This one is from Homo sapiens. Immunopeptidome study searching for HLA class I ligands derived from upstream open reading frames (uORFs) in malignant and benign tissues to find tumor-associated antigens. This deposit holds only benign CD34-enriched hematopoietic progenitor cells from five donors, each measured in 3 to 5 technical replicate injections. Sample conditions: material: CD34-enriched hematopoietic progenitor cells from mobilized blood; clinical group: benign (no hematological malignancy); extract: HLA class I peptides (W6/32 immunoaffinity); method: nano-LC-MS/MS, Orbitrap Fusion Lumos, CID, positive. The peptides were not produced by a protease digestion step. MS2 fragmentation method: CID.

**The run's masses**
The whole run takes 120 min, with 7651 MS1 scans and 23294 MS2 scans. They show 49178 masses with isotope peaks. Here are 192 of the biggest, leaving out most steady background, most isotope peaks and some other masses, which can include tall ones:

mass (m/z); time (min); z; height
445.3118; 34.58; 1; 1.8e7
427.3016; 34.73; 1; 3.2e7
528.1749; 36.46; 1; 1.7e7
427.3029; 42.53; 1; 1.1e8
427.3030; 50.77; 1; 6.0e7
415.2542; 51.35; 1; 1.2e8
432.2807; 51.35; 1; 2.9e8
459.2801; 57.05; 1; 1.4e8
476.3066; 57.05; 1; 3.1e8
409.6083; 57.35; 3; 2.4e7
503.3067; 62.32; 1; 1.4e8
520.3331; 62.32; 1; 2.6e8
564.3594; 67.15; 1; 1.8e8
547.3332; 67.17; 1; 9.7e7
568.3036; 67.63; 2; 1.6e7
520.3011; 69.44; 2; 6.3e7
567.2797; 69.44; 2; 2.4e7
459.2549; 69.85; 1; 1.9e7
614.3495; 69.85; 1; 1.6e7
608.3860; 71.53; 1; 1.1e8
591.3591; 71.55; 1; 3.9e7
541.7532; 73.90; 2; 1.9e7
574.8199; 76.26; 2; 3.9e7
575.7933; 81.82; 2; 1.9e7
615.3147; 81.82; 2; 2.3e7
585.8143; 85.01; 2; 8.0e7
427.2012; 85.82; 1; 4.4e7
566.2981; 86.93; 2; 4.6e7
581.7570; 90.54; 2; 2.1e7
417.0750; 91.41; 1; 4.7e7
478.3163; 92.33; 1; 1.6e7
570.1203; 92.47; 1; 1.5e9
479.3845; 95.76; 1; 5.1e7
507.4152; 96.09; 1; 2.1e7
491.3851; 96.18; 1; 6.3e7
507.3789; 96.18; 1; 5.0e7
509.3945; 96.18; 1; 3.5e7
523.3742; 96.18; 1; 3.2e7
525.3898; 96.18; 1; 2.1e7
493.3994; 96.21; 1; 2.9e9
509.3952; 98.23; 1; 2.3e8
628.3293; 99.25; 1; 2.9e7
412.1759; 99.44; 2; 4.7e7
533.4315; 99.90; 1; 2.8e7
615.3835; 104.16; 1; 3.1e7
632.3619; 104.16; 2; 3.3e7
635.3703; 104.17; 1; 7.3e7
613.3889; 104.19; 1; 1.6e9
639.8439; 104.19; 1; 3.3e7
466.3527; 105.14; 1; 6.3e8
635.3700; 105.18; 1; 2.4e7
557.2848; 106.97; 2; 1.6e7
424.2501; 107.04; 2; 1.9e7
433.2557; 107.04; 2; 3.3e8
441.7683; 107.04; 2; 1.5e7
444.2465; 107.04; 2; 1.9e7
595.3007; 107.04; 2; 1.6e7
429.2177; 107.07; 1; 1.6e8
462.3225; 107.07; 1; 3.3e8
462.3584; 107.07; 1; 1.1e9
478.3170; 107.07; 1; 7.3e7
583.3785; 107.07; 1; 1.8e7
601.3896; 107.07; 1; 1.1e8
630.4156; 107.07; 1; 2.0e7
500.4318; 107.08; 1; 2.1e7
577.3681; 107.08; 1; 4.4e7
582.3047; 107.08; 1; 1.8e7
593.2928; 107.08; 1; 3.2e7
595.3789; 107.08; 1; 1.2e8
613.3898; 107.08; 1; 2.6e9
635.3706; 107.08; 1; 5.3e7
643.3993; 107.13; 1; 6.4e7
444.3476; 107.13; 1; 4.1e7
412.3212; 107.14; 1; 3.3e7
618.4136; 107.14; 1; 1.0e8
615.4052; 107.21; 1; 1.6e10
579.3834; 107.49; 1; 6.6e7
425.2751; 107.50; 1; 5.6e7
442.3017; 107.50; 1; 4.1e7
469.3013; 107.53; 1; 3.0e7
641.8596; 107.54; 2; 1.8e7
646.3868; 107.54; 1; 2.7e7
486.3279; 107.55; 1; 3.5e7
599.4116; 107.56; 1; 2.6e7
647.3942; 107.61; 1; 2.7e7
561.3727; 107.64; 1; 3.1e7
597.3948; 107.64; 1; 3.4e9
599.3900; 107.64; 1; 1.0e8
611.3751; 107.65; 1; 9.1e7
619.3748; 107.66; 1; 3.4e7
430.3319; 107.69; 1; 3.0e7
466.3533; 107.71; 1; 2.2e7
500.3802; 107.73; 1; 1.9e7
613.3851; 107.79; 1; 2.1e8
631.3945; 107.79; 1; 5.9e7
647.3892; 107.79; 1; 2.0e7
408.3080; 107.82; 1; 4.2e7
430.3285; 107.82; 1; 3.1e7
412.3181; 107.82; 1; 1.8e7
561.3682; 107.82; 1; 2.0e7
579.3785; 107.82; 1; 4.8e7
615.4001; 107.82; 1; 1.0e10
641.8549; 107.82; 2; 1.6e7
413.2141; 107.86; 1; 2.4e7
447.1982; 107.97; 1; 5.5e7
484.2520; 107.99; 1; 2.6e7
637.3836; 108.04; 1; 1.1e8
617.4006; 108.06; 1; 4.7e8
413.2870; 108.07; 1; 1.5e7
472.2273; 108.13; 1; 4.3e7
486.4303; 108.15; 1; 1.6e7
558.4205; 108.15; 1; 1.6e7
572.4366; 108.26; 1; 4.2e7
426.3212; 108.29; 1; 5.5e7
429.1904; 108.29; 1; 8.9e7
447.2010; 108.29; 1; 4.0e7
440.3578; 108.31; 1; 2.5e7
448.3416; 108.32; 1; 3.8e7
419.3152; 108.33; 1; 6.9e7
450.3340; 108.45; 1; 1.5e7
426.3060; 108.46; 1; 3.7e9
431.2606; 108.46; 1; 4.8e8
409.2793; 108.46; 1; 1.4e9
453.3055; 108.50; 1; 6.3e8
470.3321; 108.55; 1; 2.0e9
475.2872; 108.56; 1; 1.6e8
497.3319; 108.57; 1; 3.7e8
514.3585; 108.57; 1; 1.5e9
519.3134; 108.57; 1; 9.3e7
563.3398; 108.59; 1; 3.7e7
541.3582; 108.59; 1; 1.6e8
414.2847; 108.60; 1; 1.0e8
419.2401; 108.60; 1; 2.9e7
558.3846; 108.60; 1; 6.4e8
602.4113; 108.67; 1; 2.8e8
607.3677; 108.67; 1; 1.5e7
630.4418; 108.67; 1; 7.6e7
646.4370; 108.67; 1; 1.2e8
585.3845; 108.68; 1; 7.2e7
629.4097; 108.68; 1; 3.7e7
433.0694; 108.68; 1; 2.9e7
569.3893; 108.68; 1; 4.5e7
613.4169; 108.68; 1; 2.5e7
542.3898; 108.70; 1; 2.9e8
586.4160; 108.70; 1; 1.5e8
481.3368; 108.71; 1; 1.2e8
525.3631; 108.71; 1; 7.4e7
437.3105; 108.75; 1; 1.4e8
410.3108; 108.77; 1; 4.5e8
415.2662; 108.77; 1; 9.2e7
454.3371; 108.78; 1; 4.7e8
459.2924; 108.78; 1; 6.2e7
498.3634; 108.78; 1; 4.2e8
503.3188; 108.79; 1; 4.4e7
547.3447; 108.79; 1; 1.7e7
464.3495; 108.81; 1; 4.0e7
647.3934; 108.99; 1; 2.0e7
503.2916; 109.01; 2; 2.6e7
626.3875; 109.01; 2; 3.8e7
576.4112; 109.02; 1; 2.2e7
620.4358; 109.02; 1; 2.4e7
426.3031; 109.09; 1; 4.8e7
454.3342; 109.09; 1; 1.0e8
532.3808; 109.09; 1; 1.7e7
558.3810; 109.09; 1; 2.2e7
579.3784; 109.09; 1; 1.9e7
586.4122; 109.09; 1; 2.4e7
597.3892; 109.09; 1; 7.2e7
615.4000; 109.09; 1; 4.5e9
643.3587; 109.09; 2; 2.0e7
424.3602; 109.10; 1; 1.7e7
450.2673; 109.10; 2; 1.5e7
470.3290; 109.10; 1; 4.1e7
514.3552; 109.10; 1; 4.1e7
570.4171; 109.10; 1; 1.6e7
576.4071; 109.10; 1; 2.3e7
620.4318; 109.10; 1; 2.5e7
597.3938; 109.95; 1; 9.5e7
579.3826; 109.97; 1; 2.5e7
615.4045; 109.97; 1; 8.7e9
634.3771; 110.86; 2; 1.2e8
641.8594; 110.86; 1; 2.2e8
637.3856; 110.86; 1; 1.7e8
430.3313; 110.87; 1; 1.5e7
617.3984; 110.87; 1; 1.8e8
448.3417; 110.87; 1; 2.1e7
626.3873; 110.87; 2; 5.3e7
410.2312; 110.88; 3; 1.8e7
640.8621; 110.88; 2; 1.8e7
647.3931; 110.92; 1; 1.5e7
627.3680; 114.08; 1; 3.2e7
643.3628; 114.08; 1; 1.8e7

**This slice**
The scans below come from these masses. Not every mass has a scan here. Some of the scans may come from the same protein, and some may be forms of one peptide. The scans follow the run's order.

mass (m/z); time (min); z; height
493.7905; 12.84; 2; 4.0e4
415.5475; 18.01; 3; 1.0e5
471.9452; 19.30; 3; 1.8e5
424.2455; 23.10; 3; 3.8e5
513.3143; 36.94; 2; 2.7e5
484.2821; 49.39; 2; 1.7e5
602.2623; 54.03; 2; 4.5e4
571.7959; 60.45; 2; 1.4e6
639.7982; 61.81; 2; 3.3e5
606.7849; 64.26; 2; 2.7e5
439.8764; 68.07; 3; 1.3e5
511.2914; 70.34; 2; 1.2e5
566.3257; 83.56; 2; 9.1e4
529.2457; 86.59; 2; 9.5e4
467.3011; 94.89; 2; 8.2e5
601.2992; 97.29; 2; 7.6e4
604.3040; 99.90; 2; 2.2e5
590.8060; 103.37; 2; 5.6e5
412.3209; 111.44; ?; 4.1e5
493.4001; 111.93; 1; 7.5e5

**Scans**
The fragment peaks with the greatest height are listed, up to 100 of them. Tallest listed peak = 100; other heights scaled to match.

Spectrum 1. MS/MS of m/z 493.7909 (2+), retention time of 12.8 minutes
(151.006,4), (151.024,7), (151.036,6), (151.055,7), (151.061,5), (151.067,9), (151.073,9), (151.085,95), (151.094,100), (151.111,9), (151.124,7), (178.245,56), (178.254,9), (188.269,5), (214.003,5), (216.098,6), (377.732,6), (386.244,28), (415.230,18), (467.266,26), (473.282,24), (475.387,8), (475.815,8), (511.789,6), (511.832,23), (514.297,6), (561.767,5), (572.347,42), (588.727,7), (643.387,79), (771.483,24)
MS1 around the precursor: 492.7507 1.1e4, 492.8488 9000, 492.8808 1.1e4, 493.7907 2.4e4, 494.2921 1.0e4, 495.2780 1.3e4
Interpreted peaks:
473.282	y4
572.347	y5 +V
643.387	y6 +A
771.483	y7 +K
386.244	y7++
216.098	b2 +SQ
415.230	b4 +KA
514.297	b5 +V
377.732	y7-NH3++
Suggested sequence: SQKAVVQAR
ID confidence: 0.99
Not ruled out: none

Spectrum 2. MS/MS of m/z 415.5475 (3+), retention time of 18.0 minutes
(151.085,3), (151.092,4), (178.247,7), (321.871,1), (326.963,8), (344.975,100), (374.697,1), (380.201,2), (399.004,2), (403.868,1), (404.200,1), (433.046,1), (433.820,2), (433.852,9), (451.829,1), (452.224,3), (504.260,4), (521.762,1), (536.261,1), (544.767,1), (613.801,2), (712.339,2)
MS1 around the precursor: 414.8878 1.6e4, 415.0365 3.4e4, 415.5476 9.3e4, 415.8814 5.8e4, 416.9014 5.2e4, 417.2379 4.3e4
Interpreted peaks:
452.224	y3 +NYR
712.339	y5 +PY
504.260	y7-NH3++
Suggested sequence: GYRRPYNYR
ID confidence: 0.90
Not ruled out: none

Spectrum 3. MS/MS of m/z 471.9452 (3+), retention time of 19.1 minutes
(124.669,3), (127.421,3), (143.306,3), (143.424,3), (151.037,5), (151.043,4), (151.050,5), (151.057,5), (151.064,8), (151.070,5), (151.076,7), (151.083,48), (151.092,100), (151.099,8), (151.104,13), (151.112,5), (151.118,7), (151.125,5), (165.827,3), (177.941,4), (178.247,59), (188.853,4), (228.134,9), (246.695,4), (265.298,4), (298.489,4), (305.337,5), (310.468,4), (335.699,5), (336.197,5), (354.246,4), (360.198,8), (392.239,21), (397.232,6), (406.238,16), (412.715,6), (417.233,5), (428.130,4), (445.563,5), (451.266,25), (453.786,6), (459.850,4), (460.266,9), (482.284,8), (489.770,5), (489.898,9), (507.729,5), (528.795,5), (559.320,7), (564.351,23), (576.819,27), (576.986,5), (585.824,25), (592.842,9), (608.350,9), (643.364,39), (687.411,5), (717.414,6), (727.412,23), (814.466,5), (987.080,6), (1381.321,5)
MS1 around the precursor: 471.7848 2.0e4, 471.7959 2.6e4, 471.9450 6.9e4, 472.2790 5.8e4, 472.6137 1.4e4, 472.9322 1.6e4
Interpreted peaks:
451.266	y3 +IYR
564.351	y4 +L
727.412	y5 +Y
528.795	y9++
592.842	y10++ +K
643.364	y11++ +T
559.320	b6
687.411	b7 +K
482.284	b9++ +YL
228.134	b5-NH3++
335.699	b7-NH3++
417.233	b8-NH3++
Suggested sequence: KTKGGSKYLIYR
ID confidence: 0.99
Not ruled out: none

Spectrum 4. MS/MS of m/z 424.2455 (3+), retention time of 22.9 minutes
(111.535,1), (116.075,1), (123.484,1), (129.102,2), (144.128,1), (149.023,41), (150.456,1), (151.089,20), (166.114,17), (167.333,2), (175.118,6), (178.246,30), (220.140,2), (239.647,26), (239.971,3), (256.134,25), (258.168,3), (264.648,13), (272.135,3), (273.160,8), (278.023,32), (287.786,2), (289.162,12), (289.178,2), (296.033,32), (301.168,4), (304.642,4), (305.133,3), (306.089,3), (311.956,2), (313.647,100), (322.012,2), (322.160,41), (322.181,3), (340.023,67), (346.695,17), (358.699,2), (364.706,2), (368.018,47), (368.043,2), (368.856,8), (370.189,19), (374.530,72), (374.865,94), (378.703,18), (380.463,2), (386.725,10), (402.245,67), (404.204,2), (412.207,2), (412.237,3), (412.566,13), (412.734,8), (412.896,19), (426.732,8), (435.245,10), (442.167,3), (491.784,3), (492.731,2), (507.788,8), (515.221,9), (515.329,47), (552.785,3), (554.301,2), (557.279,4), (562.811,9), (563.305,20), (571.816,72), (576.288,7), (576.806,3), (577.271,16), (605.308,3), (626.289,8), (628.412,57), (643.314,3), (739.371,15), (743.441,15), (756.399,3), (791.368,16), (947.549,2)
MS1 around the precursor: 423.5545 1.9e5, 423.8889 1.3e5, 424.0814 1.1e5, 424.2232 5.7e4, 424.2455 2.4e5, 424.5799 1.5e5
Interpreted peaks:
175.118	y1 +R
289.162	y2 +N
402.245	y3 +I
515.329	y4 +L
258.168	y4++
628.412	y5 +I
743.441	y6 +D
507.788	y8++ +RD
571.816	y9++ +Q
264.648	b4++
643.314	b5 +D
322.160	b5++
756.399	b6 +I
378.703	b6++
435.245	b7++ +L
491.784	b8++ +I
272.135	y2-NH3
562.811	y9-H2O++
563.305	y9-NH3++
256.134	b4-NH3++
626.289	b5-NH3
313.647	b5-NH3++
739.371	b6-NH3
370.189	b6-NH3++
426.732	b7-NH3++
515.221	QRDD internal
Suggested sequence: KQRDDILINR
ID confidence: 0.99
Not ruled out: none

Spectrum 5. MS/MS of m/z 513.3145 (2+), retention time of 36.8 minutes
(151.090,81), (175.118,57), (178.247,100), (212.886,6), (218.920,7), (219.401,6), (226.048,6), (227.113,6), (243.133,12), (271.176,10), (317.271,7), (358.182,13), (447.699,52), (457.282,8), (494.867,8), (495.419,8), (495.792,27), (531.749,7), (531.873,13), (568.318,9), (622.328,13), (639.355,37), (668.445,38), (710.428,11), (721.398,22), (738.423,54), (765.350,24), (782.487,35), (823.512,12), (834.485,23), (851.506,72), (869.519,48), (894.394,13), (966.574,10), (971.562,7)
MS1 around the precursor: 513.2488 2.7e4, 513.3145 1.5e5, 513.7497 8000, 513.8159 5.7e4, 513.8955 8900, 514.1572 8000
Interpreted peaks:
175.118	y1 +R
668.445	y6
782.487	y7 +N
869.519	y8 +S
358.182	b3 +RSN
568.318	b5 +PL
639.355	b6 +A
738.423	b7 +V
851.506	b8 +L
271.176	y2-NH3
227.113	b2-NH3
622.328	b6-NH3
721.398	b7-NH3
834.485	b8-NH3
710.428	a7
823.512	a8
Suggested sequence: RSNPLAVLR
ID confidence: 0.99
Not ruled out: none

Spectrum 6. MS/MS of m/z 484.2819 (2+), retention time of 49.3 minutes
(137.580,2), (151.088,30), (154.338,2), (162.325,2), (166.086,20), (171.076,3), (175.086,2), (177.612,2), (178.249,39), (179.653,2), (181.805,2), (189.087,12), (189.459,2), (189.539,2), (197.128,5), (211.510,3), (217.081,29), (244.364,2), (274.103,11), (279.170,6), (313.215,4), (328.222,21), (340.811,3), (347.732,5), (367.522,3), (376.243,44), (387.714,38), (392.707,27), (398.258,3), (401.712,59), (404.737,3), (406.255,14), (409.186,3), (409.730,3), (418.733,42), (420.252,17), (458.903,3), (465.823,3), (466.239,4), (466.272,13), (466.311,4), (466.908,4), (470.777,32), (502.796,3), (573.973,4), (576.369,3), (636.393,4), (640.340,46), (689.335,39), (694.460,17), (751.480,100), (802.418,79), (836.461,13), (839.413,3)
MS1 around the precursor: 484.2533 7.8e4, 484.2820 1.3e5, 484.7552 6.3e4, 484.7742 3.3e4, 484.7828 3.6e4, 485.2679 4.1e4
Interpreted peaks:
328.222	y3 +PVL
694.460	y6 +PLR
347.732	y6++
751.480	y7 +G
376.243	y7++
217.081	b2 +SE
274.103	b3 +G
640.340	b6 +PLR
836.461	b8 +PV
418.733	b8++
466.311	y4-H2O
409.730	b8-H2O++
189.087	a2
197.128	PV internal
Suggested sequence: SEGPLRPVL
ID confidence: 0.99
Not ruled out: none

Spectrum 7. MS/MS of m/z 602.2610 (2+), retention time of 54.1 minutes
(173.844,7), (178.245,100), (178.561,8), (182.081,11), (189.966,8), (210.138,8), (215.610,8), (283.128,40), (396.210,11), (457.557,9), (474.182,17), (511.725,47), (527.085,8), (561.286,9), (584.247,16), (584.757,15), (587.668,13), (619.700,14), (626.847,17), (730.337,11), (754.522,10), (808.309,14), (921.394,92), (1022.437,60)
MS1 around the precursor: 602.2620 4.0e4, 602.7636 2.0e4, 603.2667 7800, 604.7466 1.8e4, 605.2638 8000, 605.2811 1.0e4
Interpreted peaks:
182.081	y1 +Y
283.128	y2 +T
396.210	y3 +I
730.337	y6 +YGN
474.182	b4
808.309	b7 +YGN
921.394	b8 +I
1022.437	b9 +T
Suggested sequence: QESEYGNITY
ID confidence: 0.90
Not ruled out: none

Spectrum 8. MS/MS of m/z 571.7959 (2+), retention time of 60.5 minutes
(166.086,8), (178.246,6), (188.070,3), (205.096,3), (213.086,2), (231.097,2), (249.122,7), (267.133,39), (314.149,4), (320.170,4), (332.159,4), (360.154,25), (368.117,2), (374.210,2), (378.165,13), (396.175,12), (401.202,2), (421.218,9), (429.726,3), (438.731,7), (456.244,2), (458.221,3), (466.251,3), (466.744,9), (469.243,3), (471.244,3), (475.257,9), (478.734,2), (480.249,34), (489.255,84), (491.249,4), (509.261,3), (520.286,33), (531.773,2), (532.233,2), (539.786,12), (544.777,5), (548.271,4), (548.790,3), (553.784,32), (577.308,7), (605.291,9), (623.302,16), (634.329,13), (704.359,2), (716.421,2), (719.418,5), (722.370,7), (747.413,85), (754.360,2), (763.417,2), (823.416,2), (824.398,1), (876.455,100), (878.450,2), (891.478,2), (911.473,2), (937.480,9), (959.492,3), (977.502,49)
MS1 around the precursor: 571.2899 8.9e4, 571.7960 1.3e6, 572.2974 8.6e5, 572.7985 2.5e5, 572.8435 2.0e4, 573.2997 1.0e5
Interpreted peaks:
166.086	y1 +F
267.133	y2 +T
396.175	y3 +E
509.261	y4 +L
623.302	y6 +GG
722.370	y7 +V
823.416	y8 +T
320.170	b2 +RY
421.218	b3 +T
520.286	b4 +V
577.308	b5 +G
634.329	b6 +G
747.413	b7 +L
374.210	b7++
876.455	b8 +E
438.731	b8++
977.502	b9 +T
489.255	b9++
249.122	y2-H2O
378.165	y3-H2O
491.249	y4-H2O
548.271	y5-H2O
605.291	y6-H2O
704.359	y7-H2O
429.726	b8-H2O++
959.492	b9-H2O
480.249	b9-H2O++
719.418	a7
213.086	ET-H2O internal
231.097	ET internal
401.202	GLET internal
Suggested sequence: RYTVGGLETF
ID confidence: 0.99
Not ruled out: none
Likely co-fragmented peptide: SYQKVM[+15.9949]ALW (2+, m/z 571.29): y1 205.096, y6 763.417, b7 824.398, y7 891.478, b8 937.480

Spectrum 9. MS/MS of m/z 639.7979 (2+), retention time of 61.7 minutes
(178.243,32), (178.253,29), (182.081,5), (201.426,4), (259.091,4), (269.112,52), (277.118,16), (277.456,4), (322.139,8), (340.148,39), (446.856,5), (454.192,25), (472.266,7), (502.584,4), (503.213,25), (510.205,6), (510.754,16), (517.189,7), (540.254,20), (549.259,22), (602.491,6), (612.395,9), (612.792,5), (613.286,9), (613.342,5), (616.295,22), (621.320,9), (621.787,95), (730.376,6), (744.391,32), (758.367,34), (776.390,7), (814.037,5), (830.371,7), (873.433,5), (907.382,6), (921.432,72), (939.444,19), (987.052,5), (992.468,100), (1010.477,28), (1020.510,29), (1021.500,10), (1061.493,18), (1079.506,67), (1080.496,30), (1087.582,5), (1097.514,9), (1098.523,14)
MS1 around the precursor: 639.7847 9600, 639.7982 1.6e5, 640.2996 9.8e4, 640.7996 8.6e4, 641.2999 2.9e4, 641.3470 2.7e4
Interpreted peaks:
182.081	y1 +Y
269.112	y2 +S
340.148	y3 +A
503.213	y4 +Y
616.295	y5 +L
744.391	y6 +K
873.433	y7 +E
1020.510	y8 +F
510.754	y8++
259.091	b2 +EE
939.444	b7
1010.477	b8 +A
1097.514	b9 +S
549.259	b9++
322.139	y3-H2O
517.189	b4-H2O
758.367	b6-H2O
921.432	b7-H2O
992.468	b8-H2O
1079.506	b9-H2O
1080.496	b9-NH3
540.254	b9-H2O++
277.118	EF internal
Suggested sequence: EEFEKLYASY
ID confidence: 0.99
Not ruled out: none

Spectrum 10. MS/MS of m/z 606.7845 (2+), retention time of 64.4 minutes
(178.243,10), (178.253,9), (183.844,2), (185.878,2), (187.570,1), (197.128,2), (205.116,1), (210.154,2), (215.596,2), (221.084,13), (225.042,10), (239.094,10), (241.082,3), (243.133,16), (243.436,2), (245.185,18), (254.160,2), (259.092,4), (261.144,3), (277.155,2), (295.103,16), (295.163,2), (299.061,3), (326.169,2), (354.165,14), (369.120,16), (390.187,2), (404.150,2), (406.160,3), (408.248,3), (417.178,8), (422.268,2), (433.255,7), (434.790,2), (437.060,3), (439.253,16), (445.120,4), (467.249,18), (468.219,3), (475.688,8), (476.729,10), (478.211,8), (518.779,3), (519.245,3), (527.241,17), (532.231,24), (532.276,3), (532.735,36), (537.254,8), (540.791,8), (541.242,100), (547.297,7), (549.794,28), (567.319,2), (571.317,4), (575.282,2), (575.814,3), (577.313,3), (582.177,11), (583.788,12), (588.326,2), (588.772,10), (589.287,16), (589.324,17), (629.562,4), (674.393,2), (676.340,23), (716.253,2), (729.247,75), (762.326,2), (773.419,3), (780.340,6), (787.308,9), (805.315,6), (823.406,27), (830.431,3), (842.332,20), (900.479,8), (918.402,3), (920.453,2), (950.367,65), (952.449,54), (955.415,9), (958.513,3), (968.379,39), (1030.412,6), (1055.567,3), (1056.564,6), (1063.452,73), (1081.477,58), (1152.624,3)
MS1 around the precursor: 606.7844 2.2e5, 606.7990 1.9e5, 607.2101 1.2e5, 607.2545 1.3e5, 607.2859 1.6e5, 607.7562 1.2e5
Interpreted peaks:
245.185	y2 +LI
408.248	y3 +Y
773.419	y6 +EHV
920.453	y7 +M[+15.9949]
805.315	b6
968.379	b7 +Y
541.242	b8++ +L
787.308	b6-H2O
950.367	b7-H2O
475.688	b7-H2O++
1063.452	b8-H2O
532.231	b8-H2O++
Suggested sequence: EYM[+15.9949]EHVYLI
ID confidence: 0.99
Not ruled out: none
Likely co-fragmented peptide: RYLNEFEEL (2+, m/z 606.80): y2 261.144, y3 390.187, b3 433.255, y4 537.254, b4 547.297, b5 676.340, y6 780.340, b6 823.406, b7 952.449

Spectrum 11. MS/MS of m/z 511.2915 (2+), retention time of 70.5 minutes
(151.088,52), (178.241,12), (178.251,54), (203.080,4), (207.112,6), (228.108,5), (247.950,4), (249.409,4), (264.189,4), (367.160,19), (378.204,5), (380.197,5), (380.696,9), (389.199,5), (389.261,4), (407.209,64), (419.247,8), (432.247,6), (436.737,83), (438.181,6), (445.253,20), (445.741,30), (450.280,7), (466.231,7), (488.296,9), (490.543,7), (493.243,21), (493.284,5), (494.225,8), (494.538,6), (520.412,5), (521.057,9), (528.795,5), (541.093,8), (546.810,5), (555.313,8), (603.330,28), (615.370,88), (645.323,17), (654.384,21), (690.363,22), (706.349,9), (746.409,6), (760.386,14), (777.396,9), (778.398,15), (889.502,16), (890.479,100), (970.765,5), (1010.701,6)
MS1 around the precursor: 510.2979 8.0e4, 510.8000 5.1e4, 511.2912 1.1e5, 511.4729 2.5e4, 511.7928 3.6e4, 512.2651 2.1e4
Interpreted peaks:
419.247	y4
615.370	y6 +PV
746.409	y7 +M
407.209	b3 +KFM
603.330	b5 +PV
690.363	b6 +S
777.396	b7 +S
389.199	b7++
890.479	b8 +L
445.741	b8++
380.197	b7-H2O++
436.737	b8-H2O++
Suggested sequence: KFMPVSSLI
ID confidence: 0.99
Not ruled out: none

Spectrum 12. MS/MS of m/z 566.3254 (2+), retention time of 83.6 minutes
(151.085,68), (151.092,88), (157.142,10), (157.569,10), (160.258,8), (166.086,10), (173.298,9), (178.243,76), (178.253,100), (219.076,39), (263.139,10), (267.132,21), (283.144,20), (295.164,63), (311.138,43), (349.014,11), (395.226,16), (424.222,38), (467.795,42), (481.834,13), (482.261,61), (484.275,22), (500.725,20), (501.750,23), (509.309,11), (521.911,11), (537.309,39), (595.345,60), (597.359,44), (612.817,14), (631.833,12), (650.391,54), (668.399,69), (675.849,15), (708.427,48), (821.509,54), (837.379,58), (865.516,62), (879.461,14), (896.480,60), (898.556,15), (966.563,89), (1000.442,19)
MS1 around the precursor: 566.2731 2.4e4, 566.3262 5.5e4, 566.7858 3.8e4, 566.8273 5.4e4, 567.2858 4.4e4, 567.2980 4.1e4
Interpreted peaks:
166.086	y1 +F
267.132	y2 +T
395.226	y3 +K
482.261	y4 +S
595.345	y5 +I
708.427	y6 +L
821.509	y7 +L
311.138	b2 +FY
424.222	b3 +L
537.309	b4 +L
650.391	b5 +I
865.516	b7 +SK
966.563	b8 +T
484.275	y8-NH3++
283.144	a2
509.309	a4
Suggested sequence: FYLLISKTF
ID confidence: 0.99
Not ruled out: none

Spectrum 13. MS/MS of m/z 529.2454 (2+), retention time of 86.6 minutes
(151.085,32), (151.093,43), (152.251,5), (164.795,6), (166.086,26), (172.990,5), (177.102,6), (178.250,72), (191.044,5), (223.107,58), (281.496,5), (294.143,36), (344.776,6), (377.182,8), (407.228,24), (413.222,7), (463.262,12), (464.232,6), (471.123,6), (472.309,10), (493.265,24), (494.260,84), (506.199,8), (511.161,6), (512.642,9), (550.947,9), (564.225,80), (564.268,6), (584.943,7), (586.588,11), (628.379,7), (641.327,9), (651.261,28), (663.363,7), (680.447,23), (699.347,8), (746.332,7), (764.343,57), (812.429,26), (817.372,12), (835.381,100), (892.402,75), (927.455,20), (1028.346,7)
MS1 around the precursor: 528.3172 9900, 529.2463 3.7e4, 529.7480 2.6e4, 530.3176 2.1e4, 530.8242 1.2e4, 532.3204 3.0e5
Interpreted peaks:
166.086	y1 +F
223.107	y2 +G
294.143	y3 +A
407.228	y4 +L
494.260	y5 +S
641.327	y6 +F
564.225	b5
651.261	b6 +S
764.343	b7 +L
835.381	b8 +A
892.402	b9 +G
746.332	b7-H2O
817.372	b8-H2O
Suggested sequence: EEGTFSLAGF
ID confidence: 0.99
Not ruled out: none

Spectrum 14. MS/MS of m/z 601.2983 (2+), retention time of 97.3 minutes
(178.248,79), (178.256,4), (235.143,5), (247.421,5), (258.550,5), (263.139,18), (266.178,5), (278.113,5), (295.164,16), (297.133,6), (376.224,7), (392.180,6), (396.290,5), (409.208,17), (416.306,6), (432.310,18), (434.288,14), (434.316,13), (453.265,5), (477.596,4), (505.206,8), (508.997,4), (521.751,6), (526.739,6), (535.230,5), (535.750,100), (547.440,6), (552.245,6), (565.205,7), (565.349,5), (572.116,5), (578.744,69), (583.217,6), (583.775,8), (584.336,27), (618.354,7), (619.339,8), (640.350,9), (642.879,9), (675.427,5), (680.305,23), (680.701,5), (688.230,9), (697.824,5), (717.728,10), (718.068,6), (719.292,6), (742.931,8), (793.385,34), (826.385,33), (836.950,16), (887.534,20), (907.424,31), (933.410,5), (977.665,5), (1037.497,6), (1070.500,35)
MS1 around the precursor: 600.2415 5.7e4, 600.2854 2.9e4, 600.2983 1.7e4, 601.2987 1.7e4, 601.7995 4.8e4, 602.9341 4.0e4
Interpreted peaks:
295.164	y2 +YL
409.208	y3 +N
552.245	b4
680.305	b5 +Q
793.385	b6 +L
907.424	b7 +N
1070.500	b8 +Y
392.180	y3-NH3
Suggested sequence: QEFFQLNYL
ID confidence: 0.99
Not ruled out: none

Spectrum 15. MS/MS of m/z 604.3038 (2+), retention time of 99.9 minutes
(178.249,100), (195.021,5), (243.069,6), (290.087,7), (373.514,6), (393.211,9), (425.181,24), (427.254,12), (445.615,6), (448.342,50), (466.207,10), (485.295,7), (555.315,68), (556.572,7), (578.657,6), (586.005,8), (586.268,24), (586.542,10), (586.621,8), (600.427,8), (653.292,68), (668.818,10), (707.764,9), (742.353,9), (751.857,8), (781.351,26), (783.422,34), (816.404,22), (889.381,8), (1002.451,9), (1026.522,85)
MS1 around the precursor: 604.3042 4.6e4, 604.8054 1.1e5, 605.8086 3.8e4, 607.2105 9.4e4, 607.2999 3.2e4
Interpreted peaks:
425.181	y3 +GWY
653.292	y5 +DL
781.351	y6 +Q
427.254	b4
555.315	b5 +Q
783.422	b7 +DL
1026.522	b9 +GW
Suggested sequence: AELLQDLGWY
ID confidence: 0.90
Not ruled out: none

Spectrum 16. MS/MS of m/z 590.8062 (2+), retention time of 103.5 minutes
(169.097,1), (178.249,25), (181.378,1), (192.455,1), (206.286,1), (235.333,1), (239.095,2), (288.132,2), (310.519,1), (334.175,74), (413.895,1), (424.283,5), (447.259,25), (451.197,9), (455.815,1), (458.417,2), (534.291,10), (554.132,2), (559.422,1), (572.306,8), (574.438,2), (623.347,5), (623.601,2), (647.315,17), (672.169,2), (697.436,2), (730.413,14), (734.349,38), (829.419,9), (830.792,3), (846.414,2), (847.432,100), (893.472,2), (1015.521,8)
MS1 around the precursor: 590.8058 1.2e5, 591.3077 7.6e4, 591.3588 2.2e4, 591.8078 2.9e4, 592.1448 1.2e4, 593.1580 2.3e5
Interpreted peaks:
334.175	y3 +PAF
447.259	y4 +I
534.291	y5 +S
730.413	y7 +PV
893.472	y8 +Y
288.132	b2 +TW
451.197	b3 +Y
647.315	b5 +PV
734.349	b6 +S
847.432	b7 +I
1015.521	b9 +PA
829.419	b7-H2O
169.097	PA internal
Suggested sequence: TWYPVSIPAF
ID confidence: 0.99
Not ruled out: none

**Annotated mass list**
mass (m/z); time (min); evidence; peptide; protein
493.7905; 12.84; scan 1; SQKAVVQAR; NUP210
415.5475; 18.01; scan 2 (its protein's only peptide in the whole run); GYRRPYNYR; YBX3 (rests on one peptide)
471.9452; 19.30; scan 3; KTKGGSKYLIYR; NCF4
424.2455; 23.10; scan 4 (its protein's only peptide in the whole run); KQRDDILINR; UTP15 (rests on one peptide)
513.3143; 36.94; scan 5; RSNPLAVLR; ABHD4
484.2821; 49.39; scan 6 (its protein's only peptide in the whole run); SEGPLRPVL; ZNF451 (rests on one peptide)
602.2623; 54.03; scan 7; QESEYGNITY; PTPN6
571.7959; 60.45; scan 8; RYTVGGLETF; PTPN6
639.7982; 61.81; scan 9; EEFEKLYASY; RRM1
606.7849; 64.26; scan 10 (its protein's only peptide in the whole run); EYM[+15.9949]EHVYLI; OSBPL2 (rests on one peptide)
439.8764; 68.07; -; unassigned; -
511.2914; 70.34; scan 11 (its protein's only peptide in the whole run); KFMPVSSLI; FTSJ3 (rests on one peptide)
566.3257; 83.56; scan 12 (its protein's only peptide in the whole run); FYLLISKTF; BCCIP (rests on one peptide)
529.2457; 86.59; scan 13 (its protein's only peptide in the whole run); EEGTFSLAGF; CNPPD1 (rests on one peptide)
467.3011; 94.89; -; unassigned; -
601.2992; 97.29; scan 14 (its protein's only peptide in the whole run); QEFFQLNYL; SKP2 (rests on one peptide)
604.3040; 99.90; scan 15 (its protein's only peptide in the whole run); AELLQDLGWY; DAPP1 (rests on one peptide)
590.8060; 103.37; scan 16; TWYPVSIPAF; BMS1
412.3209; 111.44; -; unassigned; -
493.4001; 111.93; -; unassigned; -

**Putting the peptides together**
- Scans 7 and 8: 2 peptides of Tyrosine-protein phosphatase non-receptor type 6 (PTPN6, P29350). These scans cover residues 175-184 and 532-541 of its 595 residues.